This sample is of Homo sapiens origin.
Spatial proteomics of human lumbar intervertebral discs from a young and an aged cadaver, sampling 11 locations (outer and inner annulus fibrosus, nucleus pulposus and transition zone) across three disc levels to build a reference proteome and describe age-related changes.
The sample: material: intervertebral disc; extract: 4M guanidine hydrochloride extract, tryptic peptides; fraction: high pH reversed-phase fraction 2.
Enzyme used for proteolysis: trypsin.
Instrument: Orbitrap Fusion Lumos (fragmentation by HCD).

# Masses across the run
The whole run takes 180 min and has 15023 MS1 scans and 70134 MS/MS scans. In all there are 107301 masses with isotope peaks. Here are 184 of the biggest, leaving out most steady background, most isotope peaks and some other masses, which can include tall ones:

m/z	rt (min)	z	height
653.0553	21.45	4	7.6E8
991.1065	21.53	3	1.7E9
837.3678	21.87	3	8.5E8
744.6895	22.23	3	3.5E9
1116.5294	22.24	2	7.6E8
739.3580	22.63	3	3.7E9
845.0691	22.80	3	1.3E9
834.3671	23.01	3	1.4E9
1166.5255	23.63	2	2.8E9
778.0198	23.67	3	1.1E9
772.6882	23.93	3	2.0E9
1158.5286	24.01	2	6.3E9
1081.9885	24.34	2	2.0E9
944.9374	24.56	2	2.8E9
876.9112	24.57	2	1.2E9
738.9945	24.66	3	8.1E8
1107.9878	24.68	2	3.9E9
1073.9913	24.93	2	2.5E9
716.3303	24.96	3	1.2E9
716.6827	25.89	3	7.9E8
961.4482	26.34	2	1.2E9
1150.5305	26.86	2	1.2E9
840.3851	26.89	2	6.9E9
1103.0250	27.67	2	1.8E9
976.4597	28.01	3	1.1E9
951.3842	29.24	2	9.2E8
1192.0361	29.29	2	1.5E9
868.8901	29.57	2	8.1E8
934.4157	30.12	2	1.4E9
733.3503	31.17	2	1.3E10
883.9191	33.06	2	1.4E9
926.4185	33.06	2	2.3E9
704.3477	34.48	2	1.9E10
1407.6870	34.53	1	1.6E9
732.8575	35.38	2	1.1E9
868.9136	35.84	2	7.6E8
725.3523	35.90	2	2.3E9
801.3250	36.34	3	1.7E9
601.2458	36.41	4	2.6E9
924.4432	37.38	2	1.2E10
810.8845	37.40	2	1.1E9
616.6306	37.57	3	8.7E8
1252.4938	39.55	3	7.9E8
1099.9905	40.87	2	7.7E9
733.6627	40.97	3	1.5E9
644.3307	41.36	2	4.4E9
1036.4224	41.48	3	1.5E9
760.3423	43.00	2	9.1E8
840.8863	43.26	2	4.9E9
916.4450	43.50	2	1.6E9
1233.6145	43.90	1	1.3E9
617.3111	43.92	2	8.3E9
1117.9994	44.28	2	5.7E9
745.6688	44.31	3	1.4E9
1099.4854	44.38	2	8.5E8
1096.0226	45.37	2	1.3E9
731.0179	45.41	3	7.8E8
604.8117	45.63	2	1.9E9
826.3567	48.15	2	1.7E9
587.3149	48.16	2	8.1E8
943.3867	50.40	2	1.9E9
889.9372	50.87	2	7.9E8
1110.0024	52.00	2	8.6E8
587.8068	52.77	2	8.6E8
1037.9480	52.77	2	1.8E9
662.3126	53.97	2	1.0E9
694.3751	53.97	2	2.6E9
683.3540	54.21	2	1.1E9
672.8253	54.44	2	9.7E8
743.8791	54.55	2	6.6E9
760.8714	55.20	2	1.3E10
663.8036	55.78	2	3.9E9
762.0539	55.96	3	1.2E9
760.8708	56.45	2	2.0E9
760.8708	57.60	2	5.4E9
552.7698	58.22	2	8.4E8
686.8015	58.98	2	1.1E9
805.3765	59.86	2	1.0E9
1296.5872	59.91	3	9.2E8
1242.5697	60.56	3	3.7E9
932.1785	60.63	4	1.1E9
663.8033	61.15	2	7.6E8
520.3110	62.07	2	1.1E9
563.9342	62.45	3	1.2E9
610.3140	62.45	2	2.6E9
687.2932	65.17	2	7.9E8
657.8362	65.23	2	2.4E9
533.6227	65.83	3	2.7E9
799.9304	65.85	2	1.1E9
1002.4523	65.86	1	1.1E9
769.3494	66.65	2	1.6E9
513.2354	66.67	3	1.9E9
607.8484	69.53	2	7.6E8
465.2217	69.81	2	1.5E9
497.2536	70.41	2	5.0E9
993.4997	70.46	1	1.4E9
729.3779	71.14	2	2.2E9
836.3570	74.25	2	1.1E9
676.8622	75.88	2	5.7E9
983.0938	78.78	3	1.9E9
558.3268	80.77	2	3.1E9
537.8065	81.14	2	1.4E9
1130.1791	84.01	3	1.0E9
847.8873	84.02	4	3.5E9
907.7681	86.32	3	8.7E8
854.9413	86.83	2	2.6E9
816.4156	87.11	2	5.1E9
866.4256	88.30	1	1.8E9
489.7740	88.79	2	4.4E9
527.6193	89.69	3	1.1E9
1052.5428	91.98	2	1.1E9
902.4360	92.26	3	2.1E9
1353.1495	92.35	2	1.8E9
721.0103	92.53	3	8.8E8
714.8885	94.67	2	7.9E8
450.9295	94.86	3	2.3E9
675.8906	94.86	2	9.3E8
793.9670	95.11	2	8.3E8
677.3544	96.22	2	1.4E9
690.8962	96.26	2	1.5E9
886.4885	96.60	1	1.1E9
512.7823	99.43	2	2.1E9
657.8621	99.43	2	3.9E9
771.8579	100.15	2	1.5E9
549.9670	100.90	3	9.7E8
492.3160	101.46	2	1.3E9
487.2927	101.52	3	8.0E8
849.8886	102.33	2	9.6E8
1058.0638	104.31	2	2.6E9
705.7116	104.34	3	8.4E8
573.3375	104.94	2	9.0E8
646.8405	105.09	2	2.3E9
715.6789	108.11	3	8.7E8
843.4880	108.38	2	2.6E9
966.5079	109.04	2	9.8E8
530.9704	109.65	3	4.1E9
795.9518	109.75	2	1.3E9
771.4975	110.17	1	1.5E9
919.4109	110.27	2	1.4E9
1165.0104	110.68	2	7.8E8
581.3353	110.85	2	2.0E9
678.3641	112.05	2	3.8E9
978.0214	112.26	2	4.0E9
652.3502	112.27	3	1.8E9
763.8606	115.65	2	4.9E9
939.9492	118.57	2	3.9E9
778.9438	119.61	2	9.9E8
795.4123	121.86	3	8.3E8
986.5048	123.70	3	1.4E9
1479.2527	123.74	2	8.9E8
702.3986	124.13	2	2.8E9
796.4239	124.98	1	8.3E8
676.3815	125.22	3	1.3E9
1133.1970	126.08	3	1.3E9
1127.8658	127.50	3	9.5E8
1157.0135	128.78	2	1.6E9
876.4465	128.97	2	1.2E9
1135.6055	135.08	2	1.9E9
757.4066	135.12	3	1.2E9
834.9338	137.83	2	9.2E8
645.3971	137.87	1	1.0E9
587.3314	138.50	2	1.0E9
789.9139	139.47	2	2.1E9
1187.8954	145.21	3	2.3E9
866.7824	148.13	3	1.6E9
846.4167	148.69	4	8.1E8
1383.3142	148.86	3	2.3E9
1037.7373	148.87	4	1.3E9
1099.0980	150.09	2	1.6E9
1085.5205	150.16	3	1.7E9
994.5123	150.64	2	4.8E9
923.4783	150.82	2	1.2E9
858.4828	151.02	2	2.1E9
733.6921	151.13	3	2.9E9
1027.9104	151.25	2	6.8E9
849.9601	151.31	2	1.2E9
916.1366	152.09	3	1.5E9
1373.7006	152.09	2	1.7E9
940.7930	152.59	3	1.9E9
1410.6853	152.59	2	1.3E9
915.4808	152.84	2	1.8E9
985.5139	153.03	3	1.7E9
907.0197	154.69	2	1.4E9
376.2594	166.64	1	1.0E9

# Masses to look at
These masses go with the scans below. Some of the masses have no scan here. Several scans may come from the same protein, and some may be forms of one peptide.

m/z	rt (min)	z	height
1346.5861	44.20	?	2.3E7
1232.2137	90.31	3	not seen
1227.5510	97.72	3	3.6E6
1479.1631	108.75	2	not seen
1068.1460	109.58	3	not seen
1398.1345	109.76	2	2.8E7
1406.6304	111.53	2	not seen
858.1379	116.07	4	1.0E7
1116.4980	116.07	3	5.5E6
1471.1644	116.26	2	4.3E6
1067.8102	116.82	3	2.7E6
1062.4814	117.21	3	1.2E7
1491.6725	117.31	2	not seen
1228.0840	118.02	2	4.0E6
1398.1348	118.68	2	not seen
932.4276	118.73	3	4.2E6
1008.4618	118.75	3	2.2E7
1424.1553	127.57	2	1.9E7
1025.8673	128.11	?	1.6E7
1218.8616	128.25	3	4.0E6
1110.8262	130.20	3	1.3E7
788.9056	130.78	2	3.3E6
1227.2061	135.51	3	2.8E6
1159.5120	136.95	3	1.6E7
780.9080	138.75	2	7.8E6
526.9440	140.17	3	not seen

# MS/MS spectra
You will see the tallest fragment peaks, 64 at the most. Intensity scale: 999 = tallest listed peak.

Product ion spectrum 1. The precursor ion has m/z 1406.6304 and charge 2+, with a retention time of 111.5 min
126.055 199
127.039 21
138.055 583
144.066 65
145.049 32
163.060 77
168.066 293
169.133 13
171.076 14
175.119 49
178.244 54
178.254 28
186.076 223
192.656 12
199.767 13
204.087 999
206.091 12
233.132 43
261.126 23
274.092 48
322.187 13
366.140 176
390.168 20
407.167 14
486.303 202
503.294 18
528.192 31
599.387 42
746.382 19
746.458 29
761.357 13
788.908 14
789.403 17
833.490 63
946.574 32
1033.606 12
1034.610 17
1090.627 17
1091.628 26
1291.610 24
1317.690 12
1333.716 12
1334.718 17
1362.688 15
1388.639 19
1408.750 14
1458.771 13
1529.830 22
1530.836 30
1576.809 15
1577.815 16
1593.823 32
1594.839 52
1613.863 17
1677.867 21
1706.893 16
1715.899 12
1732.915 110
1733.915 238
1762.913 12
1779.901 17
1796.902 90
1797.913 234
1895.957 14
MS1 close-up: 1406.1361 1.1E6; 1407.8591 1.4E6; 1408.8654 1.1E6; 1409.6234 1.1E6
Fragment ions: 175.119: y1 +R, 486.303: y4 +PTL, 599.387: y5 +L, 746.458: y6 +F, 833.490: y7 +S, 946.574: y8 +L, 1033.606: y9 +S, 1090.627: y10 +G, 1333.716: y12 +EN, 261.126: b2 +M(+15.99)I, 390.168: b3 +E, 761.357: b7, 233.132: a2, 138.055: HexNAc fragment, 144.066: HexNAc fragment, 168.066: HexNAc-2H2O, 186.076: HexNAc-H2O, 204.087: HexNAc, 366.140: HexHexNAc, 528.192: Hex2HexNAc, 1593.823: Y0, 1796.902: Y1, 1034.610: y9 iso1, 1091.628: y10 iso1, 1334.718: y12 iso1, 1594.839: Y0 iso1, 1797.913: Y1 iso1
First choice: M(+15.99)IEN(+1216.42)GSLSFLPTLR as its M+2 isotope
Probability correct: 0.90

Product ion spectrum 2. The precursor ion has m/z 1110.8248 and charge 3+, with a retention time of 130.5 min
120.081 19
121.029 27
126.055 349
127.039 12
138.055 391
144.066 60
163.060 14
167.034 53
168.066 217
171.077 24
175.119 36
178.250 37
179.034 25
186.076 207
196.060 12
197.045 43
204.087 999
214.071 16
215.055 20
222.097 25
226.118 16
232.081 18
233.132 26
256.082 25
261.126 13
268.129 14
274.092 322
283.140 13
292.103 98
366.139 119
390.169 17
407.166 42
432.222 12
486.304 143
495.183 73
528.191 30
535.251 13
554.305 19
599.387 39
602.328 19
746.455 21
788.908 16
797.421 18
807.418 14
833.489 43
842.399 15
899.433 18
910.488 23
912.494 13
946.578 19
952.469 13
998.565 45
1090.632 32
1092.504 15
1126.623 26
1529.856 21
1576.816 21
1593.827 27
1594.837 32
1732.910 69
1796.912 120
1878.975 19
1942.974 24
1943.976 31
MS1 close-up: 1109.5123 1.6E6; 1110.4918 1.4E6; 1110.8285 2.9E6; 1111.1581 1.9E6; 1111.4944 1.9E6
Fragment ions: 175.119: y1 +R, 486.304: y4 +PTL, 599.387: y5 +L, 746.455: y6 +F, 833.489: y7 +S, 946.578: y8 +L, 1090.632: y10 +GS, 261.126: b2 +M(+15.99)I, 390.169: b3 +E, 233.132: a2, 138.055: HexNAc fragment, 144.066: HexNAc fragment, 168.066: HexNAc-2H2O, 186.076: HexNAc-H2O, 204.087: HexNAc, 274.092: NeuAc-H2O, 292.103: NeuAc, 366.139: HexHexNAc, 528.191: Hex2HexNAc, 797.421: Y0(2+), 1593.827: Y0, 1796.912: Y1, 1942.974: Y1+Fuc, 120.081: imm. F, 1594.837: Y0 iso1, 1943.976: Y1+Fuc iso1
First choice: M(+15.99)IEN(+1735.63)GSLSFLPTLR as its M+1 isotope
Probability correct: 0.90

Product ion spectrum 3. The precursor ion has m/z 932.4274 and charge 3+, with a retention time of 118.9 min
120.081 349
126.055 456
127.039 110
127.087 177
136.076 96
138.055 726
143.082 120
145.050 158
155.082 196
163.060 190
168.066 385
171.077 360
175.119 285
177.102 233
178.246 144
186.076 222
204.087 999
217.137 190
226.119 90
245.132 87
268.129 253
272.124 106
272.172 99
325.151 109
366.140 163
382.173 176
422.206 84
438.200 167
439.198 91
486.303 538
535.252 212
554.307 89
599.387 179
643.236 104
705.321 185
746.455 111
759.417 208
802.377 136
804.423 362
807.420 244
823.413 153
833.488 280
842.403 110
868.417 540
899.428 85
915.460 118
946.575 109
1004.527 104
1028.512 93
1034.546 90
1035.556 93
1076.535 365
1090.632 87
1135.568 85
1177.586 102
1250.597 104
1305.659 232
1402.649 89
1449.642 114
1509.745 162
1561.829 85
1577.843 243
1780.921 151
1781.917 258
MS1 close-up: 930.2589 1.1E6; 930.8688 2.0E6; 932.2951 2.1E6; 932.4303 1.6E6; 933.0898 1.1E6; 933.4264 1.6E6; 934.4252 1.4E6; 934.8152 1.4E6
Fragment ions: 175.119: y1 +R, 486.303: y4 +PTL, 599.387: y5 +L, 746.455: y6 +F, 833.488: y7 +S, 946.575: y8 +L, 1090.632: y10 +GS, 245.132: b2 +MI, 217.137: a2, 138.055: HexNAc fragment, 168.066: HexNAc-2H2O, 186.076: HexNAc-H2O, 204.087: HexNAc, 366.140: HexHexNAc, 1577.843: Y0, 1780.921: Y1, 120.081: imm. F, 1781.917: Y1 iso1
First choice: MIEN(+1216.42)GSLSFLPTLR as its M+1 isotope
Probability correct: 0.90

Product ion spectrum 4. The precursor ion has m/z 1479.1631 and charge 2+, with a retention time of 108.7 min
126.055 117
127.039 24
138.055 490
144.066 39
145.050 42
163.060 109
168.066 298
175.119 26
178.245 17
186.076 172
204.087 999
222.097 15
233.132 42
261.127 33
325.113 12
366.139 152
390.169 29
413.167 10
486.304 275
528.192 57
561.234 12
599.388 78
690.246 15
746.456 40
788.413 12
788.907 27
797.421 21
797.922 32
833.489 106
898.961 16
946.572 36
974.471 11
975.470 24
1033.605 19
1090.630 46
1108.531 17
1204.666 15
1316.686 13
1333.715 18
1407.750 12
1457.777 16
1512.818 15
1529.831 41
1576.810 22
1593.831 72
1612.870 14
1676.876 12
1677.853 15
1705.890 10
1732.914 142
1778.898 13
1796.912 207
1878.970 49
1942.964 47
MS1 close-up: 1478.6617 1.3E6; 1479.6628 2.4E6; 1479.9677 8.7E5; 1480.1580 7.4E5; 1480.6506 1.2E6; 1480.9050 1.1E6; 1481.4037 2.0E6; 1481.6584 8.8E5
Fragment ions: 175.119: y1 +R, 486.304: y4 +PTL, 599.388: y5 +L, 746.456: y6 +F, 833.489: y7 +S, 946.572: y8 +L, 1033.605: y9 +S, 1090.630: y10 +G, 1204.666: y11 +N, 1333.715: y12 +E, 261.127: b2 +M(+15.99)I, 390.169: b3 +E, 561.234: b5 +NG, 1108.531: b10, 1316.686: y12-17, 233.132: a2, 138.055: HexNAc fragment, 144.066: HexNAc fragment, 168.066: HexNAc-2H2O, 186.076: HexNAc-H2O, 204.087: HexNAc, 366.139: HexHexNAc, 528.192: Hex2HexNAc, 797.421: Y0(2+), 898.961: Y1(2+), 1593.831: Y0, 1796.912: Y1, 1942.964: Y1+Fuc, 797.922: Y0(2+) iso1
First choice: M(+15.99)IEN(+1362.48)GSLSFLPTLR as its M+1 isotope
Probability correct: 0.90

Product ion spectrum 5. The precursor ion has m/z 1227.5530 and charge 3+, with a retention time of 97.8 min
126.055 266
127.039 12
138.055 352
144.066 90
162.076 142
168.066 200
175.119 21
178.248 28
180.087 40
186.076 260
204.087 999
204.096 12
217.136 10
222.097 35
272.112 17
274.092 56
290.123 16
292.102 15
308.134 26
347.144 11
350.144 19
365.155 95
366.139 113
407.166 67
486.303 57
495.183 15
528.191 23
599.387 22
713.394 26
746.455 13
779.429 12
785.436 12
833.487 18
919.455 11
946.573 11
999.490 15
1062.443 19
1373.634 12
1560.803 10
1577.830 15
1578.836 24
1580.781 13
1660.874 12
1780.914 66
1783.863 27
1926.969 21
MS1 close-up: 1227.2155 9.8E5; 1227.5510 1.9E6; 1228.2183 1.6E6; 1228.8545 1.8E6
Fragment ions: 175.119: y1 +R, 486.303: y4 +PTL, 599.387: y5 +L, 746.455: y6 +F, 833.487: y7 +S, 946.573: y8 +L, 217.136: a2, 138.055: HexNAc fragment, 144.066: HexNAc fragment, 168.066: HexNAc-2H2O, 186.076: HexNAc-H2O, 204.087: HexNAc, 366.139: HexHexNAc, 528.191: Hex2HexNAc, 1577.830: Y0, 1780.914: Y1, 1926.969: Y1+Fuc, 1578.836: Y0 iso1
First choice: MIENGSLSFLPTLR carrying about 2102 Da of N-glycan of unsettled composition, taking the precursor as the M+1 isotope peak
Probability correct: 0.90

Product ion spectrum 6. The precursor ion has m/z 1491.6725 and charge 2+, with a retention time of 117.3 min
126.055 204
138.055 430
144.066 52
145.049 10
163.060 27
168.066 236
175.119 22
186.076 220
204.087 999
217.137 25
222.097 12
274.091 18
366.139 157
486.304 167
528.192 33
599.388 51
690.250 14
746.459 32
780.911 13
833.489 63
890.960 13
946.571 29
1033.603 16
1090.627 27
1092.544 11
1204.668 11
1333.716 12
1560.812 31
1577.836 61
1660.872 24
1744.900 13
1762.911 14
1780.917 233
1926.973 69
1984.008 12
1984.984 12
Fragment ions: 175.119: y1 +R, 486.304: y4 +PTL, 599.388: y5 +L, 746.459: y6 +F, 833.489: y7 +S, 946.571: y8 +L, 1033.603: y9 +S, 1090.627: y10 +G, 1204.668: y11 +N, 1333.716: y12 +E, 1092.544: b10, 217.137: a2, 138.055: HexNAc fragment, 144.066: HexNAc fragment, 168.066: HexNAc-2H2O, 186.076: HexNAc-H2O, 204.087: HexNAc, 366.139: HexHexNAc, 528.192: Hex2HexNAc, 890.960: Y1(2+), 1577.836: Y0, 1780.917: Y1, 1926.973: Y1+Fuc, 1984.008: Y2
First choice: MIEN(+1403.51)GSLSFLPTLR as its M+1 isotope
Probability correct: 0.90

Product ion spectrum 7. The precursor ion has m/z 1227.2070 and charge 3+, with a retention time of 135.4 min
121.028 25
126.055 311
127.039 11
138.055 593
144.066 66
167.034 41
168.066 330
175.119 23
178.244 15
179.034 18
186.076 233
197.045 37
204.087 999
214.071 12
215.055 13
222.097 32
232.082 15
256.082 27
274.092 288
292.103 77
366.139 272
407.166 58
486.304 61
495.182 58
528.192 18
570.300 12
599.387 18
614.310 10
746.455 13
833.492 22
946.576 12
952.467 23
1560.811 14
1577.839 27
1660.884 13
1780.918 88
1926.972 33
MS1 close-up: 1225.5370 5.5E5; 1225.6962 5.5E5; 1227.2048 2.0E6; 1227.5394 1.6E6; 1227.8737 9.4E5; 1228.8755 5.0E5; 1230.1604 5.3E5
Fragment ions: 175.119: y1 +R, 486.304: y4 +PTL, 599.387: y5 +L, 746.455: y6 +F, 833.492: y7 +S, 946.576: y8 +L, 138.055: HexNAc fragment, 144.066: HexNAc fragment, 168.066: HexNAc-2H2O, 186.076: HexNAc-H2O, 204.087: HexNAc, 274.092: NeuAc-H2O, 292.103: NeuAc, 366.139: HexHexNAc, 528.192: Hex2HexNAc, 1577.839: Y0, 1780.918: Y1, 1926.972: Y1+Fuc
First choice: MIEN(+2100.76)GSLSFLPTLR as its M+1 isotope
Probability correct: 0.90

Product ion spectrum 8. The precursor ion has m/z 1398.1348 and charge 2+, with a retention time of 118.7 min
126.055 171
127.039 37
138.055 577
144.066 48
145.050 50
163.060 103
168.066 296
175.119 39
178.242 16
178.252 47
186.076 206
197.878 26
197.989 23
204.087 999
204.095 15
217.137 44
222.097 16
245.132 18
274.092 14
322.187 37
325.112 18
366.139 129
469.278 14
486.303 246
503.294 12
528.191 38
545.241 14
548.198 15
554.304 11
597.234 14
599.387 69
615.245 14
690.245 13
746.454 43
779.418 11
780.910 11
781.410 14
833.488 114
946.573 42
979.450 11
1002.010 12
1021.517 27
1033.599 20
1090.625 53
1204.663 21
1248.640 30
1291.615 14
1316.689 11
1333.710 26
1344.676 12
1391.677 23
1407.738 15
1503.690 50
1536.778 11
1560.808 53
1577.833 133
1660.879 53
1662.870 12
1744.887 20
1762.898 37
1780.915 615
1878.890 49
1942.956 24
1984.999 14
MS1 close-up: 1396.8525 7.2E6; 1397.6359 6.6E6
Fragment ions: 175.119: y1 +R, 486.303: y4 +PTL, 599.387: y5 +L, 746.454: y6 +F, 833.488: y7 +S, 946.573: y8 +L, 1033.599: y9 +S, 1090.625: y10 +G, 1204.663: y11 +N, 1333.710: y12 +E, 245.132: b2 +MI, 545.241: b5 +ENG, 979.450: b9, 469.278: y4-17, 1316.689: y12-17, 615.245: b6-17, 217.137: a2, 138.055: HexNAc fragment, 144.066: HexNAc fragment, 168.066: HexNAc-2H2O, 186.076: HexNAc-H2O, 204.087: HexNAc, 366.139: HexHexNAc, 528.191: Hex2HexNAc, 1577.833: Y0, 1780.915: Y1
First choice: MIEN(+1216.42)GSLSFLPTLR as its M+1 isotope
Probability correct: 0.90

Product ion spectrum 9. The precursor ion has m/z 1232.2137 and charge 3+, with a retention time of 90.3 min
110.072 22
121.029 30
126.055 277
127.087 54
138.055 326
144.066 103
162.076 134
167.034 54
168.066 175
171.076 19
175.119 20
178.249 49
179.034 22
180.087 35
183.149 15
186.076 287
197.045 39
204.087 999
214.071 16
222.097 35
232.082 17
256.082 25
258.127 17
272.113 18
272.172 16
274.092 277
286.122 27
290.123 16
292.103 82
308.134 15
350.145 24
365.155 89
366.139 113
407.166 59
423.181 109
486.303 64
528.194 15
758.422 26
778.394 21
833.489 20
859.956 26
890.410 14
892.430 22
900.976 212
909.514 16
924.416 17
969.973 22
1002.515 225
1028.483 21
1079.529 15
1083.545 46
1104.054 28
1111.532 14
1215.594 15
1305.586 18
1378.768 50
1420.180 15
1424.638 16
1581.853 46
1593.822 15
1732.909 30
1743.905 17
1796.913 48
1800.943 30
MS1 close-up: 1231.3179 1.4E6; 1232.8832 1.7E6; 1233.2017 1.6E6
Fragment ions: 175.119: y1 +R, 486.303: y4 +PTL, 833.489: y7 +SFL, 138.055: HexNAc fragment, 144.066: HexNAc fragment, 168.066: HexNAc-2H2O, 186.076: HexNAc-H2O, 204.087: HexNAc, 274.092: NeuAc-H2O, 292.103: NeuAc, 366.139: HexHexNAc, 528.194: Hex2HexNAc, 1593.822: Y0, 1796.913: Y1
First choice: M(+15.99)IENGSLSFLPTLR carrying about 2101 Da of N-glycan of unsettled composition
Probability correct: 0.90

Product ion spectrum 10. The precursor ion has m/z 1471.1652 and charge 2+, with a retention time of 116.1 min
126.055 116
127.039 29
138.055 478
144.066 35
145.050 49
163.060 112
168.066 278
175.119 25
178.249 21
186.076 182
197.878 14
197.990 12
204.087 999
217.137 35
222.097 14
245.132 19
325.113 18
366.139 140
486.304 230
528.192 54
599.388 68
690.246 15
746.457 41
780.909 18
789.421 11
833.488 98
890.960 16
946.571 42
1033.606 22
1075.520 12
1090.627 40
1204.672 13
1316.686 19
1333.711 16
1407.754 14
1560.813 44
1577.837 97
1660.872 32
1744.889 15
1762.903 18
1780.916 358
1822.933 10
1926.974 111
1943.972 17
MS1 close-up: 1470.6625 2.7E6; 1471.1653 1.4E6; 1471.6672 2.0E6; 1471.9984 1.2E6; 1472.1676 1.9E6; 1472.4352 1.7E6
Fragment ions: 175.119: y1 +R, 486.304: y4 +PTL, 599.388: y5 +L, 746.457: y6 +F, 833.488: y7 +S, 946.571: y8 +L, 1033.606: y9 +S, 1090.627: y10 +G, 1204.672: y11 +N, 1333.711: y12 +E, 245.132: b2 +MI, 1316.686: y12-17, 1075.520: b10-17, 217.137: a2, 138.055: HexNAc fragment, 144.066: HexNAc fragment, 168.066: HexNAc-2H2O, 186.076: HexNAc-H2O, 204.087: HexNAc, 366.139: HexHexNAc, 528.192: Hex2HexNAc, 789.421: Y0(2+), 890.960: Y1(2+), 1577.837: Y0, 1780.916: Y1, 1926.974: Y1+Fuc
First choice: MIEN(+1362.48)GSLSFLPTLR as its M+1 isotope
Probability correct: 0.90

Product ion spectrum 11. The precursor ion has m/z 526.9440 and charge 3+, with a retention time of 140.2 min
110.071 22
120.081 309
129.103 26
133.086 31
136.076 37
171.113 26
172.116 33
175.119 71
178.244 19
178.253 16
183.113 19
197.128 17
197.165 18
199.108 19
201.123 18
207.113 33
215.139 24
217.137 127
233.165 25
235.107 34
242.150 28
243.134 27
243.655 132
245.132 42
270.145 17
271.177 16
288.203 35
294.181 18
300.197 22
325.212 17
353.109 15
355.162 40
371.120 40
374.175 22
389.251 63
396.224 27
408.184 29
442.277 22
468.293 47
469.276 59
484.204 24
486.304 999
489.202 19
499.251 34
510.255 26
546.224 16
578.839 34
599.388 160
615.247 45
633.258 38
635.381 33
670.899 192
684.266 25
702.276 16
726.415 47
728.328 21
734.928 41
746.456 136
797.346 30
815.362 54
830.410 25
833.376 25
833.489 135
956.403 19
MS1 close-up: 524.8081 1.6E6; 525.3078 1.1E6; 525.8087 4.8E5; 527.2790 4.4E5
Fragment ions: 175.119: y1 +R, 288.203: y2 +L, 389.251: y3 +T, 486.304: y4 +P, 243.655: y4(2+), 599.388: y5 +L, 300.197: y5(2+), 746.456: y6 +F, 833.489: y7 +S, 245.132: b2 +MI, 374.175: b3 +E, 489.202: b4 +N(+0.98), 546.224: b5 +G, 633.258: b6 +S, 833.376: b8 +LS, 271.177: y2-17, 468.293: y4-18, 469.276: y4-17, 615.247: b6-18, 728.328: b7-18, 815.362: b8-18, 217.137: a2, 171.113: int(PT-28), 183.113: int(SL-18), 197.128: int(TL-18), 199.108: int(PT), 201.123: int(SL), 207.113: int(SF-28), 215.139: int(TL), 235.107: int(SF), 243.134: int(IE), 120.081: imm. F
First choice: MIEN(+0.98)GSLSFLPTLR
Probability correct: 0.99

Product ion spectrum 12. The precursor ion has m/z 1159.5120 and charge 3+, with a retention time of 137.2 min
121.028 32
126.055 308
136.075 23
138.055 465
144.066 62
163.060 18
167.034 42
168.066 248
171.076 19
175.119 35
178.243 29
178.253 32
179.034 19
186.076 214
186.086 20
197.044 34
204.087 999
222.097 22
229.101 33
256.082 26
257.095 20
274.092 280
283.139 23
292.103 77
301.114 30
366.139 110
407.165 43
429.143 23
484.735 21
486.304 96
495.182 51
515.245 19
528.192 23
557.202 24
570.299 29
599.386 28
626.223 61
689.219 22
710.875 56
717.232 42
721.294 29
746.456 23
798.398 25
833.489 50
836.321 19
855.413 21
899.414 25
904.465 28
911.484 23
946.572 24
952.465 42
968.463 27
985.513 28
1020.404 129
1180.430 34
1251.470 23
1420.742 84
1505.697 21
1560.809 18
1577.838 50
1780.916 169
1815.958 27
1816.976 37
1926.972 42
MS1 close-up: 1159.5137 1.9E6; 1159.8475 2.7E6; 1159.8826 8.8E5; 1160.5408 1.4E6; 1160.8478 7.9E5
Fragment ions: 175.119: y1 +R, 486.304: y4 +PTL, 599.386: y5 +L, 746.456: y6 +F, 833.489: y7 +S, 946.572: y8 +L, 138.055: HexNAc fragment, 144.066: HexNAc fragment, 168.066: HexNAc-2H2O, 186.076: HexNAc-H2O, 204.087: HexNAc, 274.092: NeuAc-H2O, 292.103: NeuAc, 366.139: HexHexNAc, 528.192: Hex2HexNAc, 1577.838: Y0, 1780.916: Y1, 1926.972: Y1+Fuc, 301.114: int(ENG)
First choice: MIEN(+1897.68)GSLSFLPTLR as its M+1 isotope
Probability correct: 0.90

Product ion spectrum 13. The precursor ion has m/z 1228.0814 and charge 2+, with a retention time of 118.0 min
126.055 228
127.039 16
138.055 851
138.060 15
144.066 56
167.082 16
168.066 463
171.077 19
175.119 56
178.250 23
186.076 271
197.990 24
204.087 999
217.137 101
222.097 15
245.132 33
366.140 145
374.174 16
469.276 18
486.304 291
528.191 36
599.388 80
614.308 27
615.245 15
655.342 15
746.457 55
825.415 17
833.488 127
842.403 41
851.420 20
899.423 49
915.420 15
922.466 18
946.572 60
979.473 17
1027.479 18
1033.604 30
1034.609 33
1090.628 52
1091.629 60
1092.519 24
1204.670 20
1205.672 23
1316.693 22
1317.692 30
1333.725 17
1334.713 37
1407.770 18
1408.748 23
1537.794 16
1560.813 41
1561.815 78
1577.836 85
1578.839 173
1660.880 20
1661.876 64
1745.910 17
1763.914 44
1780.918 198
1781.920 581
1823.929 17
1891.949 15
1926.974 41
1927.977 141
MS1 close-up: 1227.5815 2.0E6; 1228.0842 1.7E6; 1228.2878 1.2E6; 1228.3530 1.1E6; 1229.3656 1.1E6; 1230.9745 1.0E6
Fragment ions: 175.119: y1 +R, 486.304: y4 +PTL, 599.388: y5 +L, 746.457: y6 +F, 833.488: y7 +S, 946.572: y8 +L, 1033.604: y9 +S, 1090.628: y10 +G, 1204.670: y11 +N, 245.132: b2 +MI, 374.174: b3 +E, 469.276: y4-17, 1316.693: y12-17, 615.245: b6-17, 217.137: a2, 138.055: HexNAc fragment, 144.066: HexNAc fragment, 168.066: HexNAc-2H2O, 186.076: HexNAc-H2O, 204.087: HexNAc, 366.140: HexHexNAc, 528.191: Hex2HexNAc, 1577.836: Y0, 1780.918: Y1, 1926.974: Y1+Fuc, 1034.609: y9 iso1, 1091.629: y10 iso1, 1205.672: y11 iso1, 1317.692: y12-17 iso1, 1578.839: Y0 iso1, 1781.920: Y1 iso1, 1927.977: Y1+Fuc iso1
First choice: MIEN(+876.32)GSLSFLPTLR as its M+1 isotope
Probability correct: 0.90

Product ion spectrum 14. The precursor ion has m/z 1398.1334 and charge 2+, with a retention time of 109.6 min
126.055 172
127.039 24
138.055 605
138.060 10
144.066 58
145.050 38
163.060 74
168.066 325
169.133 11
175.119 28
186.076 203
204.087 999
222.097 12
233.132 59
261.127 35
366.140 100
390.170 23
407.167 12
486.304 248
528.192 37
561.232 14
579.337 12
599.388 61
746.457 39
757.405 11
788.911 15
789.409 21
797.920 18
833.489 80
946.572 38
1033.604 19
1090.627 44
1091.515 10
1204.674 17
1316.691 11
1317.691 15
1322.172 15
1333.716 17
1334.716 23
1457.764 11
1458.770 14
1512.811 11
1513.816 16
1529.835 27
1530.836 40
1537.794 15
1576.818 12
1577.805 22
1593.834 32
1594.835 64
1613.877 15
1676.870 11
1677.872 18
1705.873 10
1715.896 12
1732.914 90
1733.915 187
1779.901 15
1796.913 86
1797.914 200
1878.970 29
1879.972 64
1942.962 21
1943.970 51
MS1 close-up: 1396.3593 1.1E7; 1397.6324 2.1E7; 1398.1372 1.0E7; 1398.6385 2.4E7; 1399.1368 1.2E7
Fragment ions: 175.119: y1 +R, 486.304: y4 +PTL, 599.388: y5 +L, 746.457: y6 +F, 833.489: y7 +S, 946.572: y8 +L, 1033.604: y9 +S, 1090.627: y10 +G, 1204.674: y11 +N, 1333.716: y12 +E, 261.127: b2 +M(+15.99)I, 390.170: b3 +E, 561.232: b5 +NG, 1316.691: y12-17, 1091.515: b10-17, 233.132: a2, 138.055: HexNAc fragment, 144.066: HexNAc fragment, 168.066: HexNAc-2H2O, 186.076: HexNAc-H2O, 204.087: HexNAc, 366.140: HexHexNAc, 528.192: Hex2HexNAc, 1593.834: Y0, 1796.913: Y1, 1942.962: Y1+Fuc, 1317.691: y12-17 iso1, 1334.716: y12 iso1, 1594.835: Y0 iso1, 1797.914: Y1 iso1, 1943.970: Y1+Fuc iso1
First choice: M(+15.99)IEN(+1200.43)GSLSFLPTLR as its M+1 isotope
Probability correct: 0.90

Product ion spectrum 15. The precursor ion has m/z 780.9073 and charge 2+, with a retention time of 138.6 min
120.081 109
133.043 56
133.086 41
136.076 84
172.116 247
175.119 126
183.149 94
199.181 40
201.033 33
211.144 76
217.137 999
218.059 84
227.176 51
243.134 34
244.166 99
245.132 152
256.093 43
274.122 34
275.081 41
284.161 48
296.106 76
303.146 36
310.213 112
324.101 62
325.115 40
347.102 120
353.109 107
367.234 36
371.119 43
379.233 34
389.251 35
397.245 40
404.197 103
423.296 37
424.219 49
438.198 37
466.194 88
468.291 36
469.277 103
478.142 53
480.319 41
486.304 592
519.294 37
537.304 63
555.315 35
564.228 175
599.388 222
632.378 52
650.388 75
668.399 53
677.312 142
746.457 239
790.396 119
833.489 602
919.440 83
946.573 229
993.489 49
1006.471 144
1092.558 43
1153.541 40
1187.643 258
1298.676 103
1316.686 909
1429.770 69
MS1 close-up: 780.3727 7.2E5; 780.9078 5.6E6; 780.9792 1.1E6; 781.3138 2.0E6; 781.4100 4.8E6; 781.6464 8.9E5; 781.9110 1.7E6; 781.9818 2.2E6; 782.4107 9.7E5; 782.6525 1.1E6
Compared with scan 11, the neutral mass is about 18.01 Da lighter. Shared peaks include scan 11's b2, y1, y3, y4, y5, y6 and y7.
Fragment ions: 175.119: y1 +R, 389.251: y3 +TL, 486.304: y4 +P, 599.388: y5 +L, 746.457: y6 +F, 833.489: y7 +S, 946.573: y8 +L, 1187.643: y11 +N(-17.03)GS, 1316.686: y12 +E, 1429.770: y13 +I, 245.132: b2 +MI, 468.291: y4-18, 469.277: y4-17, 537.304: y10-17(2+), 1298.676: y12-18, 217.137: a2, 183.149: int(LP-28), 211.144: int(LP), 243.134: int(IE), 371.119: int(EN(-17.03)GS), 120.081: imm. F
First choice: MIEN(-17.03)GSLSFLPTLR
Probability correct: 0.65

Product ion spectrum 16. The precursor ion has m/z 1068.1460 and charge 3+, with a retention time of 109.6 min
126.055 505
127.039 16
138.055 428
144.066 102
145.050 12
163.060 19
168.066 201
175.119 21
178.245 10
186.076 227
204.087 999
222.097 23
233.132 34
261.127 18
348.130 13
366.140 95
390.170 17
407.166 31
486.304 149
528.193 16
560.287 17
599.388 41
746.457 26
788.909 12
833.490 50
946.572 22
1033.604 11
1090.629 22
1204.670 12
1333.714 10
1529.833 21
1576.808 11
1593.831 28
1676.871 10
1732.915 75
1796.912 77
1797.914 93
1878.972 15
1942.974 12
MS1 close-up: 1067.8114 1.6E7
Fragment ions: 175.119: y1 +R, 486.304: y4 +PTL, 599.388: y5 +L, 746.457: y6 +F, 833.490: y7 +S, 946.572: y8 +L, 1033.604: y9 +S, 1090.629: y10 +G, 1204.670: y11 +N, 1333.714: y12 +E, 261.127: b2 +M(+15.99)I, 390.170: b3 +E, 233.132: a2, 138.055: HexNAc fragment, 144.066: HexNAc fragment, 168.066: HexNAc-2H2O, 186.076: HexNAc-H2O, 204.087: HexNAc, 366.140: HexHexNAc, 528.193: Hex2HexNAc, 1593.831: Y0, 1796.912: Y1, 1942.974: Y1+Fuc, 1797.914: Y1 iso1
First choice: M(+15.99)IEN(+1606.59)GSLSFLPTLR as its M+2 isotope
Probability correct: 0.90

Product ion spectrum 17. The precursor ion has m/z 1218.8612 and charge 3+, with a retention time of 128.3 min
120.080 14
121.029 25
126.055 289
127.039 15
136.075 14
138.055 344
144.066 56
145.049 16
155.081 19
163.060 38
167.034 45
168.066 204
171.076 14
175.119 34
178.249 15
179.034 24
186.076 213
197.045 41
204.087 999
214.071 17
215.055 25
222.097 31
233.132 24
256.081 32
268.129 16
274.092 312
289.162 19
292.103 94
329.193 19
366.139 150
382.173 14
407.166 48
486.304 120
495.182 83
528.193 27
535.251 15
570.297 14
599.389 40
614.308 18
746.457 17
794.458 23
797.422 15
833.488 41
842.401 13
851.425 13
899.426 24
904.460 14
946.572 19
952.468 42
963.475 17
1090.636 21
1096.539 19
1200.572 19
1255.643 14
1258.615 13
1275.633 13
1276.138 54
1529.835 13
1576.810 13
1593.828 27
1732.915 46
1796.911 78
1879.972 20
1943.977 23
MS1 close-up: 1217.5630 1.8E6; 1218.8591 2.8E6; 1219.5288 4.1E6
Fragment ions: 175.119: y1 +R, 486.304: y4 +PTL, 599.389: y5 +L, 746.457: y6 +F, 833.488: y7 +S, 946.572: y8 +L, 1090.636: y10 +GS, 233.132: a2, 138.055: HexNAc fragment, 144.066: HexNAc fragment, 168.066: HexNAc-2H2O, 186.076: HexNAc-H2O, 204.087: HexNAc, 274.092: NeuAc-H2O, 292.103: NeuAc, 366.139: HexHexNAc, 528.193: Hex2HexNAc, 797.422: Y0(2+), 1593.828: Y0, 1796.911: Y1, 120.080: imm. F
First choice: M(+15.99)IEN(+2059.73)GSLSFLPTLR as its M+1 isotope
Probability correct: 0.90

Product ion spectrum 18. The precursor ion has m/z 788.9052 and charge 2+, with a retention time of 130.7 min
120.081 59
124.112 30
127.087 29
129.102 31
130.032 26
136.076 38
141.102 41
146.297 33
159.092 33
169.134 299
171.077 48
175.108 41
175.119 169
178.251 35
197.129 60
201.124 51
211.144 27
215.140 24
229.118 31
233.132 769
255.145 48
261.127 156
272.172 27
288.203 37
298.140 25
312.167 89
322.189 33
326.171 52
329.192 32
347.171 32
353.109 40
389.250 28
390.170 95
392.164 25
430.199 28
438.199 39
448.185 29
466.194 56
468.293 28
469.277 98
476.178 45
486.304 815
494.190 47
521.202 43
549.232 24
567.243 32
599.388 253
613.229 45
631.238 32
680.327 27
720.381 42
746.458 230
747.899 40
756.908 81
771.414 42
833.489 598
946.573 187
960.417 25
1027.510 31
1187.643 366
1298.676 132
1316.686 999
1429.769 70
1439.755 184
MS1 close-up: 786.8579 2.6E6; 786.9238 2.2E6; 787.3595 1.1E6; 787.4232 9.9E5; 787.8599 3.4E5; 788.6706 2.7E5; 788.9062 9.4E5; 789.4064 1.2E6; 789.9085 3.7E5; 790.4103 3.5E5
Against scan 11, the neutral mass is about 2.01 Da lighter. Shared peaks include scan 11's y1, y2, y3, y4, y5, y6 and y7. Shifted by that mass: that scan's b6 to 631.238.
Fragment ions: 175.119: y1 +R, 288.203: y2 +L, 389.250: y3 +T, 486.304: y4 +P, 599.388: y5 +L, 746.458: y6 +F, 833.489: y7 +S, 946.573: y8 +L, 1187.643: y11 +N(-17.03)GS, 1316.686: y12 +E, 1429.769: y13 +I, 261.127: b2 +M(+15.99)I, 390.170: b3 +E, 631.238: b6 +N(-17.03)GS, 468.293: y4-18, 469.277: y4-17, 1298.676: y12-18, 197.129: b2-64, 326.171: b3-64, 567.243: b6-64, 613.229: b6-18, 680.327: b7-64, 960.417: b9-18, 1027.510: b10-64, 233.132: a2, 756.908: precursor-64(2+), 201.124: int(SL), 211.144: int(LP), 215.140: int(TL), 120.081: imm. F
First choice: M(+15.99)IEN(-17.03)GSLSFLPTLR
Probability correct: 0.70

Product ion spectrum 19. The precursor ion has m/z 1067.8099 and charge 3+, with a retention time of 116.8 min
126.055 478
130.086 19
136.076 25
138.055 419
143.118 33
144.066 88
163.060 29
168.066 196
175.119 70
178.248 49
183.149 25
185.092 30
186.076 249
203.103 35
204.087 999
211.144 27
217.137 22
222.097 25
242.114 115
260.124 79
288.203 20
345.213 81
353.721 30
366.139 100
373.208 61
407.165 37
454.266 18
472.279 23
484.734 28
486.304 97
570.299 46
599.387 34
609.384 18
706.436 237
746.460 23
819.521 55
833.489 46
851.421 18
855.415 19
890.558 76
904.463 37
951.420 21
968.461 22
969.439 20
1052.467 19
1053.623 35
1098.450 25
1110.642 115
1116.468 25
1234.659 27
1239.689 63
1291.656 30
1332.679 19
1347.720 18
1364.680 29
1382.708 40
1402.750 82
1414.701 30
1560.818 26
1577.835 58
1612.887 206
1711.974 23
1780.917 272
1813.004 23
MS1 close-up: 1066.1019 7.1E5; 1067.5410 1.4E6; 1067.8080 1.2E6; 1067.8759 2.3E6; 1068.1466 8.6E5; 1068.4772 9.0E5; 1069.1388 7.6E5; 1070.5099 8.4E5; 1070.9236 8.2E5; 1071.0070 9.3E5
Fragment ions: 175.119: y1 +R, 288.203: y2 +L, 486.304: y4 +PT, 599.387: y5 +L, 746.460: y6 +F, 833.489: y7 +S, 217.137: a2, 138.055: HexNAc fragment, 144.066: HexNAc fragment, 168.066: HexNAc-2H2O, 186.076: HexNAc-H2O, 204.087: HexNAc, 366.139: HexHexNAc, 1577.835: Y0, 1780.917: Y1, 183.149: int(LP-28), 211.144: int(LP)
First choice: MIEN(+1622.58)GSLSFLPTLR as its M+1 isotope
Probability correct: 0.90

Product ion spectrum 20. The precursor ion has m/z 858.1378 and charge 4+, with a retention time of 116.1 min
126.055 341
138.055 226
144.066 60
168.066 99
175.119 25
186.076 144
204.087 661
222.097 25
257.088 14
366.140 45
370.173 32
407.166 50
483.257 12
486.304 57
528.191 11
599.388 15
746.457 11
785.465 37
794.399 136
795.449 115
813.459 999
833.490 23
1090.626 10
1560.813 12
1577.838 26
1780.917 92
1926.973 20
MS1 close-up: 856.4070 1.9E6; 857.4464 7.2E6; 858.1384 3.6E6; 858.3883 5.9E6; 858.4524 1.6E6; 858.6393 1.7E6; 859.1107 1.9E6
Fragment ions: 175.119: y1 +R, 486.304: y4 +PTL, 599.388: y5 +L, 746.457: y6 +F, 833.490: y7 +S, 1090.626: y10 +GSL, 138.055: HexNAc fragment, 144.066: HexNAc fragment, 168.066: HexNAc-2H2O, 186.076: HexNAc-H2O, 204.087: HexNAc, 366.140: HexHexNAc, 528.191: Hex2HexNAc, 1577.838: Y0, 1780.917: Y1, 1926.973: Y1+Fuc
First choice: MIEN(+1850.69)GSLSFLPTLR as its M+1 isotope
Probability correct: 0.90

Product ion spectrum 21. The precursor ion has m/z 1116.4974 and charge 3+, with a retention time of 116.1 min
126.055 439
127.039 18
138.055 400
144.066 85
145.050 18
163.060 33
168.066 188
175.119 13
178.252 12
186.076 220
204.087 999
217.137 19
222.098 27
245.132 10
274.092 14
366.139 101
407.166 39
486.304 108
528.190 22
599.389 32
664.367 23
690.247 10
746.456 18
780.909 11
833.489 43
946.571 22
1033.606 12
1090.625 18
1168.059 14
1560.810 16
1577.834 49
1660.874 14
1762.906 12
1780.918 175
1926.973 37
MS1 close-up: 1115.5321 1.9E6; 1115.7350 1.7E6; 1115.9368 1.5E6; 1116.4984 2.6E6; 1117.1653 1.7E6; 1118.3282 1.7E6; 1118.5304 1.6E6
Fragment ions: 175.119: y1 +R, 486.304: y4 +PTL, 599.389: y5 +L, 746.456: y6 +F, 833.489: y7 +S, 946.571: y8 +L, 1033.606: y9 +S, 1090.625: y10 +G, 245.132: b2 +MI, 217.137: a2, 138.055: HexNAc fragment, 144.066: HexNAc fragment, 168.066: HexNAc-2H2O, 186.076: HexNAc-H2O, 204.087: HexNAc, 366.139: HexHexNAc, 528.190: Hex2HexNAc, 1577.834: Y0, 1780.918: Y1, 1926.973: Y1+Fuc
First choice: MIEN(+1768.64)GSLSFLPTLR as its M+1 isotope
Probability correct: 0.90

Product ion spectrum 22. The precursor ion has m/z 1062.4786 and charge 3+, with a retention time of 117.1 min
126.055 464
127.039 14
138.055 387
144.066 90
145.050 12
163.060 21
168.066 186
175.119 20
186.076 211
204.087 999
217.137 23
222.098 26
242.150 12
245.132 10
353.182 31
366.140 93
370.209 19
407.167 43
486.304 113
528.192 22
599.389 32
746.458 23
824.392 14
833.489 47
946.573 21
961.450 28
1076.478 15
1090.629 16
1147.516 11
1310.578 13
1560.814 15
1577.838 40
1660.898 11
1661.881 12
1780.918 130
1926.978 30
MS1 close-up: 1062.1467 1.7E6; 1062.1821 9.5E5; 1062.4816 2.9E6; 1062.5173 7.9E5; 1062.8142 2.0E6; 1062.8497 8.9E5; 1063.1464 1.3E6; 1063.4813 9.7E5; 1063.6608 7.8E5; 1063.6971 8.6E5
Fragment ions: 175.119: y1 +R, 486.304: y4 +PTL, 599.389: y5 +L, 746.458: y6 +F, 833.489: y7 +S, 946.573: y8 +L, 1090.629: y10 +GS, 245.132: b2 +MI, 961.450: b9-18, 217.137: a2, 138.055: HexNAc fragment, 144.066: HexNAc fragment, 168.066: HexNAc-2H2O, 186.076: HexNAc-H2O, 204.087: HexNAc, 366.140: HexHexNAc, 528.192: Hex2HexNAc, 1577.838: Y0, 1780.918: Y1, 1926.978: Y1+Fuc
First choice: MIEN(+1606.59)GSLSFLPTLR as its M+1 isotope
Probability correct: 0.90

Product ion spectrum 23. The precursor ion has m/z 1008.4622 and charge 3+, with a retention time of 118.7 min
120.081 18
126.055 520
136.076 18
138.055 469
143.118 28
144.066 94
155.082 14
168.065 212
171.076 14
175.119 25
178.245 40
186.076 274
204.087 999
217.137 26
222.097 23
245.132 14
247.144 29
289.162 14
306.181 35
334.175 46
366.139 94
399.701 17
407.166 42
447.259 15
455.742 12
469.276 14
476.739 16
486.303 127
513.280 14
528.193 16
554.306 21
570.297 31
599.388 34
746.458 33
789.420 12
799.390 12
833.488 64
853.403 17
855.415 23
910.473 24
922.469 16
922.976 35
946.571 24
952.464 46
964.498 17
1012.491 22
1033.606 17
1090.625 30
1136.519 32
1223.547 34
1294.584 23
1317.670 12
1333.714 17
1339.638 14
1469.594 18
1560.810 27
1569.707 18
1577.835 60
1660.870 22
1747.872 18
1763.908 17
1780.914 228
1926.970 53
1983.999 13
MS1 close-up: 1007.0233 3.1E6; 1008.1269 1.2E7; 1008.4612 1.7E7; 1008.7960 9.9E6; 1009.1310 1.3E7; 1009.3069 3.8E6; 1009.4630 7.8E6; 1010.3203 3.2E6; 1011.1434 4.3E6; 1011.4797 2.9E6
Fragment ions: 175.119: y1 +R, 486.303: y4 +PTL, 599.388: y5 +L, 746.458: y6 +F, 833.488: y7 +S, 946.571: y8 +L, 1033.606: y9 +S, 1090.625: y10 +G, 1333.714: y12 +EN, 245.132: b2 +MI, 469.276: y4-17, 217.137: a2, 138.055: HexNAc fragment, 144.066: HexNAc fragment, 168.065: HexNAc-2H2O, 186.076: HexNAc-H2O, 204.087: HexNAc, 366.139: HexHexNAc, 528.193: Hex2HexNAc, 789.420: Y0(2+), 1577.835: Y0, 1780.914: Y1, 1926.970: Y1+Fuc, 1983.999: Y2, 120.081: imm. F
First choice: MIEN(+1444.53)GSLSFLPTLR as its M+1 isotope
Probability correct: 0.90

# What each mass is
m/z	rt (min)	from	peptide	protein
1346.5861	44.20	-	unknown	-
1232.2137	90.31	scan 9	M(+15.99)IENGSLSFLPTLR plus an N-glycan near 2101 Da; its composition is open	BGN
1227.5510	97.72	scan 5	MIENGSLSFLPTLR with an N-glycan of about 2102 Da, composition not settled, taking the precursor as the M+1 isotope peak	BGN
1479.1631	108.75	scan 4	M(+15.99)IEN(+1362.48)GSLSFLPTLR as its M+1 isotope	BGN
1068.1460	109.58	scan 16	M(+15.99)IEN(+1606.59)GSLSFLPTLR as its M+2 isotope	BGN
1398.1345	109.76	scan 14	M(+15.99)IEN(+1200.43)GSLSFLPTLR as its M+1 isotope	BGN
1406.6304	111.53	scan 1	M(+15.99)IEN(+1216.42)GSLSFLPTLR as its M+2 isotope	BGN
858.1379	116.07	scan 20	MIEN(+1850.69)GSLSFLPTLR as its M+1 isotope	BGN
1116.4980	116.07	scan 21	MIEN(+1768.64)GSLSFLPTLR as its M+1 isotope	BGN
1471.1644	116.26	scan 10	MIEN(+1362.48)GSLSFLPTLR as its M+1 isotope	BGN
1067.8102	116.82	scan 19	MIEN(+1622.58)GSLSFLPTLR as its M+1 isotope	BGN
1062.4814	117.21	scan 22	MIEN(+1606.59)GSLSFLPTLR as its M+1 isotope	BGN
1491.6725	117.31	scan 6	MIEN(+1403.51)GSLSFLPTLR as its M+1 isotope	BGN
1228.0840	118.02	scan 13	MIEN(+876.32)GSLSFLPTLR as its M+1 isotope	BGN
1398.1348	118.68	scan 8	MIEN(+1216.42)GSLSFLPTLR as its M+1 isotope	BGN
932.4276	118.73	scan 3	MIEN(+1216.42)GSLSFLPTLR as its M+1 isotope	BGN
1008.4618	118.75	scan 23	MIEN(+1444.53)GSLSFLPTLR as its M+1 isotope	BGN
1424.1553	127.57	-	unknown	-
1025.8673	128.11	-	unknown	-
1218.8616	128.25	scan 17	M(+15.99)IEN(+2059.73)GSLSFLPTLR as its M+1 isotope	BGN
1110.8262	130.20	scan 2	M(+15.99)IEN(+1735.63)GSLSFLPTLR as its M+1 isotope	BGN
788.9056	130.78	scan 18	M(+15.99)IEN(-17.03)GSLSFLPTLR (uncertain)	BGN, if the peptide is right
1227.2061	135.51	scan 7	MIEN(+2100.76)GSLSFLPTLR as its M+1 isotope	BGN
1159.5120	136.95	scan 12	MIEN(+1897.68)GSLSFLPTLR as its M+1 isotope	BGN
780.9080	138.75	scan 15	MIEN(-17.03)GSLSFLPTLR (uncertain)	BGN, if the peptide is right
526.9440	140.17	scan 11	MIEN(+0.98)GSLSFLPTLR	BGN